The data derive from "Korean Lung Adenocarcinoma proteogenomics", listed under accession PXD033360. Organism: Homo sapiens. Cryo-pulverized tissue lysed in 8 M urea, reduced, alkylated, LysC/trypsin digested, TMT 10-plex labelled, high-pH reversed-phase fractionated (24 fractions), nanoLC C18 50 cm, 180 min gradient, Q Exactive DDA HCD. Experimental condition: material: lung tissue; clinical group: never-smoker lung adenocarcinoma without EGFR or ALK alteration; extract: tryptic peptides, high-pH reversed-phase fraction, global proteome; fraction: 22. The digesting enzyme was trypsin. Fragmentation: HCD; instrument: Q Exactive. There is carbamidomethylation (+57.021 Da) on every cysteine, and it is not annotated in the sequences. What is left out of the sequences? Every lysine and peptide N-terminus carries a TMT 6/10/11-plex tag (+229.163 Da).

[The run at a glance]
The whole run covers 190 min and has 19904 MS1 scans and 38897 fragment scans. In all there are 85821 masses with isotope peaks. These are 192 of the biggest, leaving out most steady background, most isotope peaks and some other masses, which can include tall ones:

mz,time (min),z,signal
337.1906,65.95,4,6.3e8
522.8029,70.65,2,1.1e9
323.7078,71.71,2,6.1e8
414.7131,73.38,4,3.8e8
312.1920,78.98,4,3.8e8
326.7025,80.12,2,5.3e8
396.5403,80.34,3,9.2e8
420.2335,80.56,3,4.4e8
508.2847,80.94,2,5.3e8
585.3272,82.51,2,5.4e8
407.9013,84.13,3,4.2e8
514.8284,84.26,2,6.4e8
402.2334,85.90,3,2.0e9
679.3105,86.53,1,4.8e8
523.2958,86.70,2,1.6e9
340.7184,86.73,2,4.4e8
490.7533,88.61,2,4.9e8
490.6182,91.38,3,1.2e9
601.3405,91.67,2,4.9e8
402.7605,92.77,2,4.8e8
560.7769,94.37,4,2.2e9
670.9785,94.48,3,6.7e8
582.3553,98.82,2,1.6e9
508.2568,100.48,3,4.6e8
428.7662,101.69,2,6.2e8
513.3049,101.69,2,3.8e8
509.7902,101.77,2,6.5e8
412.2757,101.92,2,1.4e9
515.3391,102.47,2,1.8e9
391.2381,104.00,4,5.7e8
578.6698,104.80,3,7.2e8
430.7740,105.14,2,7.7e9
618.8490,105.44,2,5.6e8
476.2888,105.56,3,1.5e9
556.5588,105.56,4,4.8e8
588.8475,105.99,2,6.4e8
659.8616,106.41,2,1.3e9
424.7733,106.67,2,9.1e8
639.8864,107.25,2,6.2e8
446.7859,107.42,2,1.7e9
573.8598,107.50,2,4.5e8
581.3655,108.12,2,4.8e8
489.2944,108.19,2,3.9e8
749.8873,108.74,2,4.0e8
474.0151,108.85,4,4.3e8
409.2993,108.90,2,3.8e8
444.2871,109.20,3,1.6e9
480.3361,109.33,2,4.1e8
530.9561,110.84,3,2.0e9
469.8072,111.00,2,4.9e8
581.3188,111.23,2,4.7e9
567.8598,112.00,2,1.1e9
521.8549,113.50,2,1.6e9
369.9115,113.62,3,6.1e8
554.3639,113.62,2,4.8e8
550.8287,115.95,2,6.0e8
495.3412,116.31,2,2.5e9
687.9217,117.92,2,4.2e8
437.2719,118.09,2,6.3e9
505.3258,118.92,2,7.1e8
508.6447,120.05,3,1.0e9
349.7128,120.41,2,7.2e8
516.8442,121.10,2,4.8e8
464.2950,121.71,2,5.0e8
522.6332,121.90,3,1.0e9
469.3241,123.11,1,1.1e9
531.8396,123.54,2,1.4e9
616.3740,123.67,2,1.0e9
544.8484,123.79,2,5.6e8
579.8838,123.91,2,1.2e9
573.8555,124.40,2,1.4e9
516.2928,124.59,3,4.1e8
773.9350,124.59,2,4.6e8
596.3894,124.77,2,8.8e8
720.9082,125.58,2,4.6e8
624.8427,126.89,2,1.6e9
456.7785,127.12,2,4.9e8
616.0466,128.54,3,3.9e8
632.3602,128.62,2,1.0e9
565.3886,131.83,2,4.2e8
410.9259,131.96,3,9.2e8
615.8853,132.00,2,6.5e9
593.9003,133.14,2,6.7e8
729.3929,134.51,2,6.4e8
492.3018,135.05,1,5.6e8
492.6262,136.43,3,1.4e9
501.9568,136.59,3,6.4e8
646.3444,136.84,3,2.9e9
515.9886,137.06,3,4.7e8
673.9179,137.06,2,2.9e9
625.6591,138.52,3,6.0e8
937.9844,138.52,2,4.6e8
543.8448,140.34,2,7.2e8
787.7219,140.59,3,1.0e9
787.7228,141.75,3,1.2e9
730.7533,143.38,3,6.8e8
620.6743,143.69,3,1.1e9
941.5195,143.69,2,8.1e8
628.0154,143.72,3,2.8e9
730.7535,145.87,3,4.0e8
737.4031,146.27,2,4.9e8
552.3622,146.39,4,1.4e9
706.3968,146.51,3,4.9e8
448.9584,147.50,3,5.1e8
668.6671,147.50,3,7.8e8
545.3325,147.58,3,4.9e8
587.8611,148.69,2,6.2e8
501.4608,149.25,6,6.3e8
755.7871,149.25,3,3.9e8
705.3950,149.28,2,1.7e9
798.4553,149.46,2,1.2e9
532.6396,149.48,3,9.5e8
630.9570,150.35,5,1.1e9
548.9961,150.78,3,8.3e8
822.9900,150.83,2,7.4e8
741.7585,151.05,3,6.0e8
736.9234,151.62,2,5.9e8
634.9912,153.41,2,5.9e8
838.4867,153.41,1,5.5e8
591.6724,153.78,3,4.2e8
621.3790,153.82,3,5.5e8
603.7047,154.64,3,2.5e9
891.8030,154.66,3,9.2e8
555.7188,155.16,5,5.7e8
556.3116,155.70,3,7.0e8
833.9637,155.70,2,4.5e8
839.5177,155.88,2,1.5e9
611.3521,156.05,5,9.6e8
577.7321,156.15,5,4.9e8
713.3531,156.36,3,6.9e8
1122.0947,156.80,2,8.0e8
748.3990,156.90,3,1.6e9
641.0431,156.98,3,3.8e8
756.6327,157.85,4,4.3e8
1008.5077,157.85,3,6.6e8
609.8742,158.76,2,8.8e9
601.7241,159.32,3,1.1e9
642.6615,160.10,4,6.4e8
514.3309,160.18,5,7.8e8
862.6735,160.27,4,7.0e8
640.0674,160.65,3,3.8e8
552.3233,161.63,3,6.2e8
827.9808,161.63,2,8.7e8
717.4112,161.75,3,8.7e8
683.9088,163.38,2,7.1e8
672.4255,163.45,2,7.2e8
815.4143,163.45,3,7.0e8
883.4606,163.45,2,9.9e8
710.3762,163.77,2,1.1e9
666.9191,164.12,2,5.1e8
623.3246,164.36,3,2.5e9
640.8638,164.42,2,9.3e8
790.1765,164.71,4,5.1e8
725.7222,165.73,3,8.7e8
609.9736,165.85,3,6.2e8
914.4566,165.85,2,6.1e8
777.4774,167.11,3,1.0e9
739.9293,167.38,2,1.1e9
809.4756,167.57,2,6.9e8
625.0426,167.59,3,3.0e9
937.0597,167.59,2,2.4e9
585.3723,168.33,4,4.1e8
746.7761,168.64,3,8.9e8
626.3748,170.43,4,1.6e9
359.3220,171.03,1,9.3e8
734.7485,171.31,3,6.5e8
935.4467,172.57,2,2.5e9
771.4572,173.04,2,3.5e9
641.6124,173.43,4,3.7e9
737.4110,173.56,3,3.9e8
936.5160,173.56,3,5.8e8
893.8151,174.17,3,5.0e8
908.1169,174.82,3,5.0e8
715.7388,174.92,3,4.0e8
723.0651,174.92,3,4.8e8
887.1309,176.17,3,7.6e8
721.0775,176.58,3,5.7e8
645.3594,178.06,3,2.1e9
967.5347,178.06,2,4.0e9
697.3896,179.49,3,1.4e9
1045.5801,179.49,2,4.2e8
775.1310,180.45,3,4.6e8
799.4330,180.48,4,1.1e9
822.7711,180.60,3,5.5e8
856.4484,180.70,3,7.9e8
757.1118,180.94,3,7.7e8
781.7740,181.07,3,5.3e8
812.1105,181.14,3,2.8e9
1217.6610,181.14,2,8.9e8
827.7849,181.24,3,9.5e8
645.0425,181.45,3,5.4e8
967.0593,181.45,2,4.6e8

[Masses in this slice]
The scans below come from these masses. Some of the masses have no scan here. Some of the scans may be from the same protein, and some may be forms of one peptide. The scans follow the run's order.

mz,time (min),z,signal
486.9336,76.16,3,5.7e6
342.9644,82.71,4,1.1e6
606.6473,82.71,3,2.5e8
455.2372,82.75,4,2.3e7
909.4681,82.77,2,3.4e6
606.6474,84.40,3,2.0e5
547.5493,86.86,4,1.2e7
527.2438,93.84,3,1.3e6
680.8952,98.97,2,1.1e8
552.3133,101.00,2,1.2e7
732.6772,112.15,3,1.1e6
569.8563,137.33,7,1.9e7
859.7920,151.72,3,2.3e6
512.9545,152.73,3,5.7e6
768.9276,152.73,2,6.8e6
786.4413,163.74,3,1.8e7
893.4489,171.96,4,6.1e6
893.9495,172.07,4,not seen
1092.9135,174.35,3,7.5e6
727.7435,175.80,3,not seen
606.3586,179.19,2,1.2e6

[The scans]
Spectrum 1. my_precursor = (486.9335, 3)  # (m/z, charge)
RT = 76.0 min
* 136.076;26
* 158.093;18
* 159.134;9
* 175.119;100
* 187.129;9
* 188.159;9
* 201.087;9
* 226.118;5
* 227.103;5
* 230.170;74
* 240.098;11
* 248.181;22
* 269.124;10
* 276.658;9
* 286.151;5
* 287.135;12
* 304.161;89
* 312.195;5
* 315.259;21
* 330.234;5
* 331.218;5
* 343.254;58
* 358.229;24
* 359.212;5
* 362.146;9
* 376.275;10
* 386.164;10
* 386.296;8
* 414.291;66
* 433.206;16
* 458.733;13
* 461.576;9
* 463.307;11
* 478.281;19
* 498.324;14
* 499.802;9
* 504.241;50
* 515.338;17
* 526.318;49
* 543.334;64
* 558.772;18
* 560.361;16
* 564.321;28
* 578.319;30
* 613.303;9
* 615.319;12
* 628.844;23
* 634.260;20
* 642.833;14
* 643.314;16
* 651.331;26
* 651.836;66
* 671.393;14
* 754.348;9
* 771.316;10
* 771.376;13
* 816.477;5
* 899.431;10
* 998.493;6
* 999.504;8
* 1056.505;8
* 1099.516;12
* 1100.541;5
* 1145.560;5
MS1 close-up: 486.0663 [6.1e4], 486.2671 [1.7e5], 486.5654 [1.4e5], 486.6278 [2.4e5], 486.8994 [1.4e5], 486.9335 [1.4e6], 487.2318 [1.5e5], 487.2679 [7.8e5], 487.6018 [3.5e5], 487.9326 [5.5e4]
Fragment matches: 175.12 [y1]; 304.16 [y2]; 433.21 [y3]; 504.24 [y4]; 458.73 [y7^2]; 558.77 [y9^2]; 343.25 [b1]; 414.29 [b2]; 543.33 [b3]; 671.39 [b4]; 478.28 [b6^2]; 578.32 [b8^2]; 158.09 [y1-17]; 286.15 [y2-18]; 287.14 [y2-17]; 643.31 [y5-17]; 771.38 [y6-17]; 899.43 [y7-17]; 1099.52 [y9-17]; 315.26 [a1]; 386.30 [a2]; 515.34 [a3]; 201.09 [int AE]; 386.16 [int EQQ]; 230.17 [cleaved tag]
Candidate: LAEQQRAEER
Estimated confidence: 0.99
Protein: Plectin (PLEC, Q15149)

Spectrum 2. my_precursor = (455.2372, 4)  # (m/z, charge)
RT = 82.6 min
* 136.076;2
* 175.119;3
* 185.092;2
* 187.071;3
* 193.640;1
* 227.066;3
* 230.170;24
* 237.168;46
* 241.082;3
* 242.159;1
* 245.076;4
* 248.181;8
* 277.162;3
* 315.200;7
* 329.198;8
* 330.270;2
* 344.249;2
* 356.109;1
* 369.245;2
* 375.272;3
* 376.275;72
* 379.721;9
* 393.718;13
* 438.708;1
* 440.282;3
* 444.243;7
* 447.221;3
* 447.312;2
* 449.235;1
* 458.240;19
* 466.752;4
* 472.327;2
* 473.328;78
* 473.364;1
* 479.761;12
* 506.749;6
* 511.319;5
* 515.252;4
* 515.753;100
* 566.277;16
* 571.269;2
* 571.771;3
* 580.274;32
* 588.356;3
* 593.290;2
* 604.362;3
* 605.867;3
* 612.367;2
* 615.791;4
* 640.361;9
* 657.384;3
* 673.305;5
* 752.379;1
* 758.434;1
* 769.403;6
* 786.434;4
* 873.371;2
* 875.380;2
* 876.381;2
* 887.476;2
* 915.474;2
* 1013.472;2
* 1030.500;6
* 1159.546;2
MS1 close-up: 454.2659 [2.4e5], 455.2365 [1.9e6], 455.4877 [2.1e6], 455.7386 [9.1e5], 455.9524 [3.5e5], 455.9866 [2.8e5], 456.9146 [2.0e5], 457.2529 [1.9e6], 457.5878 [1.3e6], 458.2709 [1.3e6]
Fragment matches: 376.28 [y1]; 473.33 [y2]; 237.17 [y2^2]; 588.36 [y3]; 193.64 [b1^2]; 657.38 [b4]; 329.20 [b4^2]; 786.43 [b5]; 393.72 [b5^2]; 915.47 [b6]; 458.24 [b6^2]; 1030.50 [b7]; 515.75 [b7^2]; 1159.55 [b8]; 580.27 [b8^2]; 615.79 [b9^2]; 673.31 [b10^2]; 440.28 [b2-17]; 511.32 [b3-17]; 640.36 [b4-17]; 769.40 [b5-17]; 449.24 [b6-18^2]; 1013.47 [b7-17]; 506.75 [b7-18^2]; 571.27 [b8-18^2]; 758.43 [a5]; 887.48 [a6]; 187.07 [int AD]; 227.07 [int ED-18]; 245.08 [int ED]; 230.17 [cleaved tag]; 571.77 [b8-18^2 M+1]
Candidate: RAAEEEDEADPK
Estimated confidence: 0.99
Protein: Parathymosin (PTMS, P20962)

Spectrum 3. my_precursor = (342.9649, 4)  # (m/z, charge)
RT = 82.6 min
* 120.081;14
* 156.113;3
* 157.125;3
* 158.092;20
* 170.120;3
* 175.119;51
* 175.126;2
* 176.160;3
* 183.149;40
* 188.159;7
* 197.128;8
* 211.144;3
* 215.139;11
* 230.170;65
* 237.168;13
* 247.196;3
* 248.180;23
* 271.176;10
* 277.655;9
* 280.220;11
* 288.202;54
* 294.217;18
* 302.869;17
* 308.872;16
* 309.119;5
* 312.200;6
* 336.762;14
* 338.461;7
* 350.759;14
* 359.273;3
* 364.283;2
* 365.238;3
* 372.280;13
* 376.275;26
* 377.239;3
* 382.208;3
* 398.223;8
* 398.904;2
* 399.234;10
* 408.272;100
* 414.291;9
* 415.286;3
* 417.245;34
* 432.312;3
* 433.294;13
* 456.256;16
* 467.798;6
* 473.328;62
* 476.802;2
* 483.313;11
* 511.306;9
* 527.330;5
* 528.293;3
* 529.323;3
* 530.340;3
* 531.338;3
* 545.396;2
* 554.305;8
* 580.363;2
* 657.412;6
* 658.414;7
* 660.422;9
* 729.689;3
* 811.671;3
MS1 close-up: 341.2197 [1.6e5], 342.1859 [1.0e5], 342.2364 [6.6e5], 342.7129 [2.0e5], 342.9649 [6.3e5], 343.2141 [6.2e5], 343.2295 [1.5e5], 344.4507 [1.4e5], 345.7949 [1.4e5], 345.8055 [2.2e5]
Fragment matches: 175.12 [y1]; 288.20 [y2]; 417.25 [y3]; 554.31 [y4]; 277.66 [y4^2]; 294.22 [b1^2]; 350.76 [b2^2]; 408.27 [b3^2]; 476.80 [b4^2]; 158.09 [y1-17]; 271.18 [y2-17]; 399.23 [y3-18]; 467.80 [b4-18^2]; 338.46 [prec-18^4]; 230.17 [cleaved tag]
Candidate: KLDHEIR
Estimated confidence: 0.99
Protein: Rhotekin (RTKN, Q9BST9)

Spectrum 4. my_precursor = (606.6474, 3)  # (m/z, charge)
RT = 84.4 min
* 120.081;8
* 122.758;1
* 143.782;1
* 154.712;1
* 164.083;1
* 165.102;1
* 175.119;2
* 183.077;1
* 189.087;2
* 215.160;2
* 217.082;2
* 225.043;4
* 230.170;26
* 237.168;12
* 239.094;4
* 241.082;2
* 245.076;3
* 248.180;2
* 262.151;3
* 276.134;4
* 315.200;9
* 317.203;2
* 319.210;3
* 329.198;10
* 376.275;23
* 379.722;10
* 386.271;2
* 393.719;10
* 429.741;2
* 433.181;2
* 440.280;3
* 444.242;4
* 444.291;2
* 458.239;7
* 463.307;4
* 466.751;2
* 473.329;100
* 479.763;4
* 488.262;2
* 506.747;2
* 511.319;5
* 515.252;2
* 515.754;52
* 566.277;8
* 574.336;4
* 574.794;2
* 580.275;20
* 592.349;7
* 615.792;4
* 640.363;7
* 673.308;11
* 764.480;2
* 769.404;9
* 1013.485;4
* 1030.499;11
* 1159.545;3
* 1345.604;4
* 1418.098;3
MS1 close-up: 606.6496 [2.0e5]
Same neutral mass as scan 2, at another charge, but 2 min later. The peaks in common include scan 2's b7^2, b8, b8^2, b9^2, b10^2, y1, y2 and y2^2.
Fragment matches: 376.28 [y1]; 473.33 [y2]; 237.17 [y2^2]; 386.27 [b1]; 329.20 [b4^2]; 393.72 [b5^2]; 458.24 [b6^2]; 1030.50 [b7]; 515.75 [b7^2]; 1159.55 [b8]; 580.28 [b8^2]; 615.79 [b9^2]; 1345.60 [b10]; 673.31 [b10^2]; 440.28 [b2-17]; 511.32 [b3-17]; 640.36 [b4-17]; 769.40 [b5-17]; 506.75 [b7-18^2]; 217.08 [int ED-28]; 245.08 [int ED]; 230.17 [cleaved tag]
Candidate: RAAEEEDEADPK
Estimated confidence: 0.99
Protein: Parathymosin (PTMS, P20962)

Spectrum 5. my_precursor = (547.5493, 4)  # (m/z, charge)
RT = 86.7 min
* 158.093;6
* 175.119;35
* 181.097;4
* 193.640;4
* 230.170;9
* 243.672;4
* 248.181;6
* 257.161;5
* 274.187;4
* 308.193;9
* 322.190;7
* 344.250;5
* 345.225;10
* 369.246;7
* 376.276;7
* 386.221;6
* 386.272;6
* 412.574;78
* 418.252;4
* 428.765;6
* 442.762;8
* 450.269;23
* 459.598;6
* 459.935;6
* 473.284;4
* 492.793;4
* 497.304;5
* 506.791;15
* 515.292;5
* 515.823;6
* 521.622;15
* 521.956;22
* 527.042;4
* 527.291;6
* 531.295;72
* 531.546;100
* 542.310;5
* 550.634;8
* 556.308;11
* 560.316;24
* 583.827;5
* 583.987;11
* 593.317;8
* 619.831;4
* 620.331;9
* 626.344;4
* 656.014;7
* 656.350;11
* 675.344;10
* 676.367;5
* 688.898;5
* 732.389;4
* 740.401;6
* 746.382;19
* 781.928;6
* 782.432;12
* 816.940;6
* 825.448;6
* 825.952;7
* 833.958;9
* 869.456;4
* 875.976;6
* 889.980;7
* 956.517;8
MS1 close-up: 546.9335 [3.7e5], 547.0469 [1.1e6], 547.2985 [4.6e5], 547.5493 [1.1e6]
Fragment matches: 175.12 [y1]; 274.19 [y2]; 345.23 [y3]; 473.28 [y4]; 560.32 [y5]; 675.34 [y6]; 746.38 [y7]; 956.52 [y9]; 386.27 [b1]; 193.64 [b1^2]; 322.19 [b3^2]; 386.22 [b4^2]; 442.76 [b5^2]; 506.79 [b6^2]; 542.31 [b7^2]; 158.09 [y1-17]; 257.16 [y2-17]; 497.30 [b2-17]; 626.34 [b3-17]; 531.30 [prec-64^4]; 230.17 [cleaved tag]; 531.55 [prec-64^4 M+1]
Candidate: RQEQIQAM(+15.99)PLADSQAVR with an M+1 precursor
Estimated confidence: 0.90
Protein: Plectin (PLEC, Q15149)

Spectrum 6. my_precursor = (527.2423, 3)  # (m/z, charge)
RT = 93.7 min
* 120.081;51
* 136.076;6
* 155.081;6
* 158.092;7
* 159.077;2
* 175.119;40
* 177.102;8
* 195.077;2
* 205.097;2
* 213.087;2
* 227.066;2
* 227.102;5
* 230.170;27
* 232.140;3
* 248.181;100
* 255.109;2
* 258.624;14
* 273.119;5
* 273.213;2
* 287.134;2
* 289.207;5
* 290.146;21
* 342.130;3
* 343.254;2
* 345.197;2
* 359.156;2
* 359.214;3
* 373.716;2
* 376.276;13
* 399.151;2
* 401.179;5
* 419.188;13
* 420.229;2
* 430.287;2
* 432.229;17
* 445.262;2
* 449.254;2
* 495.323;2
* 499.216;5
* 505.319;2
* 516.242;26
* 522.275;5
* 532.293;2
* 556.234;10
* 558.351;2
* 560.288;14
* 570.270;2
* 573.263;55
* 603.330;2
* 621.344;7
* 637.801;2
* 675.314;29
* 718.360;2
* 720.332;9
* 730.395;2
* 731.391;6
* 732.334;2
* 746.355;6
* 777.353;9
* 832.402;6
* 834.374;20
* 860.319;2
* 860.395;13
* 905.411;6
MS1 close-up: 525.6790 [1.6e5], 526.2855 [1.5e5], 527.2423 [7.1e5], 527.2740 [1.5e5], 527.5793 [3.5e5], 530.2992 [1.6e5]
Fragment matches: 175.12 [y1]; 290.15 [y2]; 419.19 [y3]; 516.24 [y4]; 258.62 [y4^2]; 573.26 [y5]; 287.13 [y5^2]; 720.33 [y6]; 777.35 [y7]; 834.37 [y8]; 905.41 [y9]; 345.20 [b1]; 432.23 [b2]; 560.29 [b3]; 675.31 [b4]; 746.36 [b5]; 860.40 [b7]; 158.09 [y1-17]; 273.12 [y2-17]; 401.18 [y3-18]; 499.22 [y4-17]; 556.23 [y5-17]; 532.29 [a3]; 718.36 [a5]; 832.40 [a7]; 155.08 [int GP]; 177.10 [int GF-28]; 205.10 [int GF]; 227.10 [int PE]; 342.13 [int PED]; 399.15 [int GPED]; 120.08 [F immonium]; 230.17 [cleaved tag]
Candidate: DSQDAGGFGPEDR
Estimated confidence: 0.99
Protein: Plectin (PLEC, Q15149)

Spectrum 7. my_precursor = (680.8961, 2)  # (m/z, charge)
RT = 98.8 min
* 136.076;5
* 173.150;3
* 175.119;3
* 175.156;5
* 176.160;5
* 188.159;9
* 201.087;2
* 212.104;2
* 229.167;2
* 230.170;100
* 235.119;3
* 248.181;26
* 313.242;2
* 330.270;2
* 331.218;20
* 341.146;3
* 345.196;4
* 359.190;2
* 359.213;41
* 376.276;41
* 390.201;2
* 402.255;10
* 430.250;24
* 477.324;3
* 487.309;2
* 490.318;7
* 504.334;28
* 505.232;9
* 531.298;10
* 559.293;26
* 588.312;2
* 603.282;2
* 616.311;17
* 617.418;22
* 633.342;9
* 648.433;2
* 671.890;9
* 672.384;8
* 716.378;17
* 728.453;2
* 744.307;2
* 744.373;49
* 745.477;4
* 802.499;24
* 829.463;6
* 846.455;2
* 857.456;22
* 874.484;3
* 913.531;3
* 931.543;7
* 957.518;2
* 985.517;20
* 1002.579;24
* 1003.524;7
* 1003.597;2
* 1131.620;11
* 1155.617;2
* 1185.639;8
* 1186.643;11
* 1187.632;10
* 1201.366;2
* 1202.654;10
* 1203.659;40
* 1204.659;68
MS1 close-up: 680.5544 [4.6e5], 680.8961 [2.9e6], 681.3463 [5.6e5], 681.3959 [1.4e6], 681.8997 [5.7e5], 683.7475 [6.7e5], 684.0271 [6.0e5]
Fragment matches: 376.28 [y1]; 504.33 [y2]; 617.42 [y3]; 745.48 [y4]; 802.50 [y5]; 931.54 [y6]; 1002.58 [y7]; 359.21 [b1]; 430.25 [b2]; 559.29 [b3]; 616.31 [b4]; 744.37 [b5]; 857.46 [b6]; 985.52 [b7]; 487.31 [y2-17]; 728.45 [y4-17]; 913.53 [y6-18]; 331.22 [a1]; 402.26 [a2]; 531.30 [a3]; 716.38 [a5]; 829.46 [a6]; 957.52 [a7]; 671.89 [prec-18^2]; 672.38 [prec-17^2]; 201.09 [int AE]; 230.17 [cleaved tag]
Candidate: EAEGQLQK
Estimated confidence: 0.99
Protein: Plectin (PLEC, Q15149)

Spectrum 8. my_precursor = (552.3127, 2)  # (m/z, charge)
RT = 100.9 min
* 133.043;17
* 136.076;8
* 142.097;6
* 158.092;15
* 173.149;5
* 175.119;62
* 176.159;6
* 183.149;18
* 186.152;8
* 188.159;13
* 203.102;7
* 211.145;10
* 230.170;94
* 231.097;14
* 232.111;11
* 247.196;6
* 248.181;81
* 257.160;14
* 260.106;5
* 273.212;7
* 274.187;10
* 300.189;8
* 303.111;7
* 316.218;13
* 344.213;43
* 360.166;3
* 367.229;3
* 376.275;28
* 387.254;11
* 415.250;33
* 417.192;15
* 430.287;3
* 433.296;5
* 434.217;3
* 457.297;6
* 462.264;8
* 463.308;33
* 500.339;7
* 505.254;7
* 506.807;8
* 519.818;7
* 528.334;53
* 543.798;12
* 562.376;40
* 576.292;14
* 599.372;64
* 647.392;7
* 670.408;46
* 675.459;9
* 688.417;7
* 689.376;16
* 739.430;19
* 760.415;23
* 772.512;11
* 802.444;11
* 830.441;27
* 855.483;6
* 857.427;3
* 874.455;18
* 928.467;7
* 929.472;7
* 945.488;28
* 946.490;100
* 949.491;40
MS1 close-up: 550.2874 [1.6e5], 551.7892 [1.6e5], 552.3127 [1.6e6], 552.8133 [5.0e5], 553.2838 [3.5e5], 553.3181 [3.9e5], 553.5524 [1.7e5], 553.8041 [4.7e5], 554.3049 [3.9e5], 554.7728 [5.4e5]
Fragment matches: 175.12 [y1]; 274.19 [y2]; 434.22 [y3]; 505.25 [y4]; 576.29 [y5]; 689.38 [y6]; 760.42 [y7]; 344.21 [b1]; 415.25 [b2]; 528.33 [b3]; 599.37 [b4]; 670.41 [b5]; 830.44 [b6]; 158.09 [y1-17]; 257.16 [y2-17]; 417.19 [y3-17]; 316.22 [a1]; 387.25 [a2]; 500.34 [a3]; 802.44 [a6]; 543.80 [prec-17^2]; 303.11 [int AAC]; 133.04 [C(cam) immonium]; 230.17 [cleaved tag]
Candidate: NALAACVR
Estimated confidence: 0.99
Protein: Dihydroxyacetone phosphate acyltransferase (GNPAT, O15228)

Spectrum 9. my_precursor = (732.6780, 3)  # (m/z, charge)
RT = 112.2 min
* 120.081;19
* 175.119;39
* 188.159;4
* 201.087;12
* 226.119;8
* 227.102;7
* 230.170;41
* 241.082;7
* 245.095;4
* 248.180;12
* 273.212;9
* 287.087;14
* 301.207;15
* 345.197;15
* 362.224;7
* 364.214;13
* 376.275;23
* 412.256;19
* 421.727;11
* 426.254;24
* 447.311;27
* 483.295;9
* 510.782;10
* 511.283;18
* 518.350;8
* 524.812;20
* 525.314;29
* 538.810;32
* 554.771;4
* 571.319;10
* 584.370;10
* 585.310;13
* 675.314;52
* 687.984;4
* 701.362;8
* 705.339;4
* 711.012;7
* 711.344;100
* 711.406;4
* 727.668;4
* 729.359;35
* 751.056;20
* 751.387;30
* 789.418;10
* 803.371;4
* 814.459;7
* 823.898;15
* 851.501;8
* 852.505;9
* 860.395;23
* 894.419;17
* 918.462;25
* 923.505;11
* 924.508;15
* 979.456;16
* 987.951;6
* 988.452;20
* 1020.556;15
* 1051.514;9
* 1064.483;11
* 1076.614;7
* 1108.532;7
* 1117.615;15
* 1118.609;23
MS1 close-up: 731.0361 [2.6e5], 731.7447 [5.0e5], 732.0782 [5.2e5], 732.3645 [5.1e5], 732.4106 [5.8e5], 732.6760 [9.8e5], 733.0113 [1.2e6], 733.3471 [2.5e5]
Relative to scan 6, the neutral mass is about 616.31 Da heavier. Recurring here: scan 6's b1, b4, b7 and y1.
Fragment matches: 175.12 [y1]; 345.20 [b1]; 675.31 [b4]; 803.37 [b6]; 860.40 [b7]; 1064.48 [b9]; 571.32 [y5-64]; 711.34 [prec-64^3]; 120.08 [F immonium]; 230.17 [cleaved tag]
Candidate: DSQDAGGFGPEDRLM(+15.99)AER
Estimated confidence: 0.90
Protein: Plectin (PLEC, Q15149)

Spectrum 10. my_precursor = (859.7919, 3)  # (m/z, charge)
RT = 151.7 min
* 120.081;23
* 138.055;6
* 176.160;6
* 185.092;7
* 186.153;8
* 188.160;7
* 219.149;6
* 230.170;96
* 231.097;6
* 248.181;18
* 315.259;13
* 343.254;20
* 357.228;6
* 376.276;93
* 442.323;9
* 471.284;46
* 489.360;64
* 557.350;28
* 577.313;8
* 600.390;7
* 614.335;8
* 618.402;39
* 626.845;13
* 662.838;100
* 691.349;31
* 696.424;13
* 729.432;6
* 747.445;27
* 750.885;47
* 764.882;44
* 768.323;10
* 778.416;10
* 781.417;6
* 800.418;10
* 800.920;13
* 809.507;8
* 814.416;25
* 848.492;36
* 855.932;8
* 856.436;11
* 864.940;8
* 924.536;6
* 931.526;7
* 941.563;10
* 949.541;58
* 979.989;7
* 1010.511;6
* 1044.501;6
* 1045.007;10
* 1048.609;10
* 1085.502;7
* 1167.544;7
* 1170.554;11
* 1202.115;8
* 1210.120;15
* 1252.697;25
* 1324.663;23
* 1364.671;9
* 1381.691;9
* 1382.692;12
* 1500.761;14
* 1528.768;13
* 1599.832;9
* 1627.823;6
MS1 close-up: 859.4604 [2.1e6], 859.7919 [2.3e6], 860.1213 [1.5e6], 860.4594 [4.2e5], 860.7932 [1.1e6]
Fragment matches: 376.28 [y1]; 489.36 [y2]; 618.40 [y3]; 747.45 [y4]; 848.49 [y5]; 949.54 [y6]; 1048.61 [y7]; 1252.70 [y9]; 343.25 [b1]; 442.32 [b2]; 557.35 [b3]; 357.23 [b4^2]; 941.56 [b6]; 471.28 [b6^2]; 1045.01 [b17^2]; 600.39 [y3-18]; 729.43 [y4-18]; 931.53 [y6-18]; 696.42 [b4-17]; 809.51 [b5-17]; 924.54 [b6-17]; 1364.67 [b11-18]; 856.44 [b14-18^2]; 315.26 [a1]; 231.10 [int TE]; 120.08 [F immonium]; 230.17 [cleaved tag]
Candidate: IVDRIDN(-17.03)DGDGFVTTEELK
Estimated confidence: 0.40
Protein: Reticulocalbin-1 (RCN1, Q15293), if the peptide is right

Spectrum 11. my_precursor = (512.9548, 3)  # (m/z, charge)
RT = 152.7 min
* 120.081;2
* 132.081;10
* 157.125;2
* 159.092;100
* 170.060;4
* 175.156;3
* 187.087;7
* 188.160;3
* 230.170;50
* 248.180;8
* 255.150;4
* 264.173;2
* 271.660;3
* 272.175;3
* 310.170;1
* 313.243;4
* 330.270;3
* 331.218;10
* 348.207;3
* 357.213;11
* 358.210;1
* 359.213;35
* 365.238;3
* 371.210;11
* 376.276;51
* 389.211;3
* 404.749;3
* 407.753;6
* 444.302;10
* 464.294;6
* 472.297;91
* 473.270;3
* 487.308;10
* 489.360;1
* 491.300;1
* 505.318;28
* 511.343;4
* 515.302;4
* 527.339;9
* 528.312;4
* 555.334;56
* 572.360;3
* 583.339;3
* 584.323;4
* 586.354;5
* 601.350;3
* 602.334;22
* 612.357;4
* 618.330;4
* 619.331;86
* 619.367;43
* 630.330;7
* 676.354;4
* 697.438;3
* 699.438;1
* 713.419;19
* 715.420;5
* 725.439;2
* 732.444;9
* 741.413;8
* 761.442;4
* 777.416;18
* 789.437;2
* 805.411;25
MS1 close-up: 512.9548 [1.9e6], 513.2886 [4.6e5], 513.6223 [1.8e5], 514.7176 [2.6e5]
Fragment matches: 376.28 [y1]; 505.32 [y2]; 619.37 [y3]; 732.44 [y4]; 359.21 [b1]; 472.30 [b2]; 619.33 [b3]; 805.41 [b4]; 487.31 [y2-18]; 601.35 [y3-18]; 602.33 [y3-17]; 715.42 [y4-17]; 358.21 [y4-17^2]; 555.33 [b3-64]; 741.41 [b4-64]; 331.22 [a1]; 444.30 [a2]; 777.42 [a4]; 159.09 [W immonium]; 230.17 [cleaved tag]
Candidate: ELM(+15.99)WLNEK
Estimated confidence: 0.99
Protein: Plectin (PLEC, Q15149)

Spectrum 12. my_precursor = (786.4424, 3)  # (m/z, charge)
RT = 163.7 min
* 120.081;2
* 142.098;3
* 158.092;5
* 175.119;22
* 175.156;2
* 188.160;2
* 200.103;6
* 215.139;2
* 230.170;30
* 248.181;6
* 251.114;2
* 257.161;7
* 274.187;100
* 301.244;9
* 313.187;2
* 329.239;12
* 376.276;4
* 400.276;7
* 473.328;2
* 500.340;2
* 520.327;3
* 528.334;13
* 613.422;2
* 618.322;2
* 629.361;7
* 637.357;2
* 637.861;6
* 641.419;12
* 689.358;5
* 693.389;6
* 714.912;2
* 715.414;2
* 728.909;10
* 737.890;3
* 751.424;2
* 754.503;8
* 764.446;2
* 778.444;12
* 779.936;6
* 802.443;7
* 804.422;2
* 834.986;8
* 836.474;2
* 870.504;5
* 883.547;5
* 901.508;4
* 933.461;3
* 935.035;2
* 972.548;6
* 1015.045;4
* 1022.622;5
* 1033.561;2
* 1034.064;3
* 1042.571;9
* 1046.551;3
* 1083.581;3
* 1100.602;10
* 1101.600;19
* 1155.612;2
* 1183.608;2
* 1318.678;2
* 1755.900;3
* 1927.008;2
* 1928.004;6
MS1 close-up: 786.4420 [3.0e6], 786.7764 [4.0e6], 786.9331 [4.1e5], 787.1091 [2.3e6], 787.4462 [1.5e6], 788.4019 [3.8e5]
Fragment matches: 175.12 [y1]; 274.19 [y2]; 618.32 [y5]; 689.36 [y6]; 802.44 [y7]; 901.51 [y8]; 972.55 [y9]; 1100.60 [y10]; 1318.68 [y11]; 737.89 [y12^2]; 1015.05 [y17^2]; 329.24 [b1]; 400.28 [b2]; 528.33 [b3]; 641.42 [b4]; 754.50 [b5]; 883.55 [b6]; 520.33 [b7^2]; 629.36 [b8^2]; 693.39 [b9^2]; 728.91 [b10^2]; 778.44 [b11^2]; 834.99 [b12^2]; 870.50 [b13^2]; 1042.57 [b16^2]; 158.09 [y1-17]; 257.16 [y2-17]; 1083.58 [y10-17]; 1022.62 [b7-17]; 1033.56 [b16-18^2]; 1034.06 [b16-17^2]; 301.24 [a1]; 500.34 [a3]; 613.42 [a4]; 200.10 [int AQ]; 313.19 [int AQL]; 230.17 [cleaved tag]
Candidate: VAQLLERW(+31.99)QAVLAQTDVR
Estimated confidence: 0.90
Protein: Plectin (PLEC, Q15149)

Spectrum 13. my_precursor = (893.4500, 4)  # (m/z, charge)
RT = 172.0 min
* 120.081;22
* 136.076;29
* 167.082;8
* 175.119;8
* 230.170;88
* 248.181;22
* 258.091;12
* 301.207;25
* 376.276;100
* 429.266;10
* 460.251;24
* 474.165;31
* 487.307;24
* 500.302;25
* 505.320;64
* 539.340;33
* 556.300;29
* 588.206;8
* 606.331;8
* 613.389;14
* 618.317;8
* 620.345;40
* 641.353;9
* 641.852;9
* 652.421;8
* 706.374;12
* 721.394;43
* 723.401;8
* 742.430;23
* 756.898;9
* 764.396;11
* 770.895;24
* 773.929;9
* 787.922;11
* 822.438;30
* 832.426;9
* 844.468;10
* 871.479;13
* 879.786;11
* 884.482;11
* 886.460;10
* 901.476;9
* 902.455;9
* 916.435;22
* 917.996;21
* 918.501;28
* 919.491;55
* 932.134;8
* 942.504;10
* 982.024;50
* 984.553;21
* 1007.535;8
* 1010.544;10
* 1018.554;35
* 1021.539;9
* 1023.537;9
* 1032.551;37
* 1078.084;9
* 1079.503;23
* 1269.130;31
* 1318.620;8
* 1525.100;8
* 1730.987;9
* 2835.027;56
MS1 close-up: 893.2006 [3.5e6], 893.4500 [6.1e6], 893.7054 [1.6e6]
Fragment matches: 376.28 [y1]; 505.32 [y2]; 620.35 [y3]; 721.39 [y4]; 822.44 [y5]; 919.49 [y6]; 460.25 [y6^2]; 301.21 [b1]; 429.27 [b2]; 500.30 [b3]; 613.39 [b4]; 742.43 [b5]; 871.48 [b6]; 984.55 [b7]; 723.40 [b11^2]; 787.92 [b12^2]; 844.47 [b13^2]; 918.00 [b14^2]; 982.02 [b15^2]; 1032.55 [b16^2]; 1269.13 [b20^2]; 487.31 [y2-18]; 901.48 [y6-18]; 1023.54 [b16-18^2]; 258.09 [int PC]; 474.17 [int PCTD]; 588.21 [int PCTDN]; 120.08 [F immonium]; 230.17 [cleaved tag]; 918.50 [b14^2 M+1]
Candidate: AQALEELTGFRELFQTPCTDNPTTDEK with an M+1 precursor
Estimated confidence: 0.85
Other possibilities: AQALEELTGFRELFQTPCTDN(+0.98)PTTDEK [0.15]
A deamidated peptide is hard to tell from a heavier isotope of the unmodified one.
Protein: Proliferation marker protein Ki-67 (MKI67, P46013)

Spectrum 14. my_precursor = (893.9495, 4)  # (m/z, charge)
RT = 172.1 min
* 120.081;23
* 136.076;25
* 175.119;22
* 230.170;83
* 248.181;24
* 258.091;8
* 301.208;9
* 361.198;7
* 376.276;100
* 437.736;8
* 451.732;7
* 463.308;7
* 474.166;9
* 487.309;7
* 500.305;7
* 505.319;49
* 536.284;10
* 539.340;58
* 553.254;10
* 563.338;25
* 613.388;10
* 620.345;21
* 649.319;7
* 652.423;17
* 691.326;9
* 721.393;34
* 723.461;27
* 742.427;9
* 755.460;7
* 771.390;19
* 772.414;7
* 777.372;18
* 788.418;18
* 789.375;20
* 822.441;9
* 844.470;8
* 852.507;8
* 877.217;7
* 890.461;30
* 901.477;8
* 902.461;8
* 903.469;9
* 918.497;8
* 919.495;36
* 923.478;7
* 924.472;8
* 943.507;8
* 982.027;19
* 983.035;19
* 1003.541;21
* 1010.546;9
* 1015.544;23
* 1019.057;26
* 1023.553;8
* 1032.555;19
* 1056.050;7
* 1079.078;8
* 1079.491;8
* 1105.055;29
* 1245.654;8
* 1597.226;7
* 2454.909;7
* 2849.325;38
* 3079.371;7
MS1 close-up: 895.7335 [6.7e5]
Fragment matches: 376.28 [y1]; 505.32 [y2]; 620.35 [y3]; 721.39 [y4]; 361.20 [y4^2]; 822.44 [y5]; 919.50 [y6]; 301.21 [b1]; 500.31 [b3]; 613.39 [b4]; 742.43 [b5]; 844.47 [b13^2]; 982.03 [b15^2]; 1032.56 [b16^2]; 487.31 [y2-18]; 901.48 [y6-18]; 902.46 [y6-17]; 1023.55 [b16-18^2]; 474.17 [int PCTD]; 120.08 [F immonium]; 230.17 [cleaved tag]; 903.47 [y6-17 M+1]
Candidate: AQALEELTGFRELFQTPCTDN(+0.98)PTTDEK with an M+2 precursor
Estimated confidence: 0.75
Other possibilities: AQALEELTGFRELFQTPCTDNPTTDEK with an M+3 precursor [0.15]
A deamidated peptide is hard to tell from a heavier isotope of the unmodified one.
Protein: Proliferation marker protein Ki-67 (MKI67, P46013)

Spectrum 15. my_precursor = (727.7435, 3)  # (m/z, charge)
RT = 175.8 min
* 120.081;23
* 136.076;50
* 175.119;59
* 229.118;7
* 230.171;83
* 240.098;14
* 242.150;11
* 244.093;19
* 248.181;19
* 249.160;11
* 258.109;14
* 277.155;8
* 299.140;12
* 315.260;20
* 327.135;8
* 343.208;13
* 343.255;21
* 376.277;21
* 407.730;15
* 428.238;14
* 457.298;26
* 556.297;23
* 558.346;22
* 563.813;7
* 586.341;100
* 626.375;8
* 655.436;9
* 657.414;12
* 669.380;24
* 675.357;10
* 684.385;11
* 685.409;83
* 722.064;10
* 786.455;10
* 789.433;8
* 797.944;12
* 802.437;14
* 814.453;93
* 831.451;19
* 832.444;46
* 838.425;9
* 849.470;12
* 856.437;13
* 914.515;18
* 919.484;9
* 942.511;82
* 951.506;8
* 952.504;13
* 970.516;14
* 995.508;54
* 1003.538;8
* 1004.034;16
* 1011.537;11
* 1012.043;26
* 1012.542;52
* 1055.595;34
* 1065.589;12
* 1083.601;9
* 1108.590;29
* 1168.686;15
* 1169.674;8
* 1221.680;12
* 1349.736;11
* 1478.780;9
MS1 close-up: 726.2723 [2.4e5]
Fragment matches: 175.12 [y1]; 849.47 [y6]; 1012.54 [y7]; 797.94 [y12^2]; 919.48 [y14^2]; 343.26 [b1]; 457.30 [b2]; 586.34 [b3]; 685.41 [b4]; 814.45 [b5]; 942.51 [b6]; 1055.60 [b7]; 1168.69 [b8]; 428.24 [y3-17]; 556.30 [y4-17]; 669.38 [y5-17]; 832.44 [y6-17]; 995.51 [y7-17]; 1108.59 [y8-17]; 1221.68 [y9-17]; 1349.74 [y10-17]; 1478.78 [y11-17]; 789.43 [y12-17^2]; 315.26 [a1]; 558.35 [a3]; 657.41 [a4]; 786.46 [a5]; 914.52 [a6]; 229.12 [int EV]; 240.10 [int EQ-18]; 242.15 [int QL]; 244.09 [int NE]; 249.16 [int LY-28]; 258.11 [int EQ]; 277.16 [int LY]; 299.14 [int YY-28]; 327.14 [int YY]; 136.08 [Y immonium]; 230.17 [cleaved tag]
Candidate: LNEVEQLLYYLQNRR with an M+1 precursor
Estimated confidence: 0.99
Protein: Kinesin-associated protein 3 (KIFAP3, Q92845)

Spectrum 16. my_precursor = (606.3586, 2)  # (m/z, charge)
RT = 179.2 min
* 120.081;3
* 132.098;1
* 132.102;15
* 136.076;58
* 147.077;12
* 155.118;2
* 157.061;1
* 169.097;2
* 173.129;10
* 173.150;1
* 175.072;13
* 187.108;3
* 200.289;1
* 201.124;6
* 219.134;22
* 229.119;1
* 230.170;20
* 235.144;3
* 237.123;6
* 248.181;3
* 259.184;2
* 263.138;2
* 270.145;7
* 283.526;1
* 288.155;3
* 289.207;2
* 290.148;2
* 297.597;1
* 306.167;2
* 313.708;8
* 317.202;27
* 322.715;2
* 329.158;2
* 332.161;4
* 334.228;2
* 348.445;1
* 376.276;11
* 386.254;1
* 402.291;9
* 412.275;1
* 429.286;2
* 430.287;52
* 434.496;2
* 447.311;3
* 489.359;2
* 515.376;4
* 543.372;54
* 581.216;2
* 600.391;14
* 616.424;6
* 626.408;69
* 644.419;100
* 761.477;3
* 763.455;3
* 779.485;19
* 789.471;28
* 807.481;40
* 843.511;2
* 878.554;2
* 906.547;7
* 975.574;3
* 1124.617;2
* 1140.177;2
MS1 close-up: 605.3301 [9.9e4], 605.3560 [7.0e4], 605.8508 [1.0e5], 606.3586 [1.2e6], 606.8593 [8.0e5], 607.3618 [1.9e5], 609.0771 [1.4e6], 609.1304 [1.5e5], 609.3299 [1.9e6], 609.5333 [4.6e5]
Fragment matches: 132.10 [y1]; 219.13 [y2]; 306.17 [y3]; 317.20 [b1]; 430.29 [b2]; 543.37 [b3]; 644.42 [b4]; 807.48 [b5]; 906.55 [b6]; 201.12 [y2-18]; 288.16 [y3-18]; 412.28 [b2-18]; 626.41 [b4-18]; 789.47 [b5-18]; 975.57 [b7-18]; 289.21 [a1]; 402.29 [a2]; 515.38 [a3]; 616.42 [a4]; 779.49 [a5]; 878.55 [a6]; 147.08 [int SS-28]; 157.06 [int SS-18]; 169.10 [int VS-18]; 175.07 [int SS]; 187.11 [int VS]; 235.14 [int YV-28]; 263.14 [int YV]; 136.08 [Y immonium]; 230.17 [cleaved tag]
Candidate: SIITYVSSL
Estimated confidence: 0.99
Protein: Plectin (PLEC, Q15149)

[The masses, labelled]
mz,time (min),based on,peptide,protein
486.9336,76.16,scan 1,LAEQQRAEER,PLEC
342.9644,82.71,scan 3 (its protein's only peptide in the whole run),KLDHEIR,RTKN (rests on one peptide)
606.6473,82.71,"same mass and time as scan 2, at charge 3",RAAEEEDEADPK,PTMS
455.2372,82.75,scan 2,RAAEEEDEADPK,PTMS
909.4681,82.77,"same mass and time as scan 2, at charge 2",RAAEEEDEADPK,PTMS
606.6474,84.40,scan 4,RAAEEEDEADPK,PTMS
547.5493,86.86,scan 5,RQEQIQAM(+15.99)PLADSQAVR with an M+1 precursor,PLEC
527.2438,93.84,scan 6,DSQDAGGFGPEDR,PLEC
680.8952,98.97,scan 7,EAEGQLQK,PLEC
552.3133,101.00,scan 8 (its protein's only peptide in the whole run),NALAACVR,GNPAT (rests on one peptide)
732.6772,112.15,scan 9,DSQDAGGFGPEDRLM(+15.99)AER,PLEC
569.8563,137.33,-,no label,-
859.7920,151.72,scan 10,IVDRIDN(-17.03)DGDGFVTTEELK (only a guess),"RCN1, if the peptide is right"
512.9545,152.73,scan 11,ELM(+15.99)WLNEK,PLEC
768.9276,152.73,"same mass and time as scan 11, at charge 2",ELM(+15.99)WLNEK,PLEC
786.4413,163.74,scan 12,VAQLLERW(+31.99)QAVLAQTDVR,PLEC
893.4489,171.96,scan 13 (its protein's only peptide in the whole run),AQALEELTGFRELFQTPCTDNPTTDEK with an M+1 precursor,MKI67 (rests on one peptide)
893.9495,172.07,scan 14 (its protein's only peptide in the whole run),AQALEELTGFRELFQTPCTDN(+0.98)PTTDEK with an M+2 precursor (uncertain),MKI67 (rests on one peptide)
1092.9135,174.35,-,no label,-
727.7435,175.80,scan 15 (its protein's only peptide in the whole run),LNEVEQLLYYLQNRR with an M+1 precursor,KIFAP3 (rests on one peptide)
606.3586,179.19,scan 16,SIITYVSSL,PLEC

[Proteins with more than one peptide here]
- Scans 1, 5, 6, 7, 9, 11, 12 and 16: 8 peptides of Plectin (PLEC, Q15149). These scans cover residues 387-395, 765-772, 870-877, 1076-1093, 1318-1335, 1366-1382 and 1487-1496 of its 4684 residues.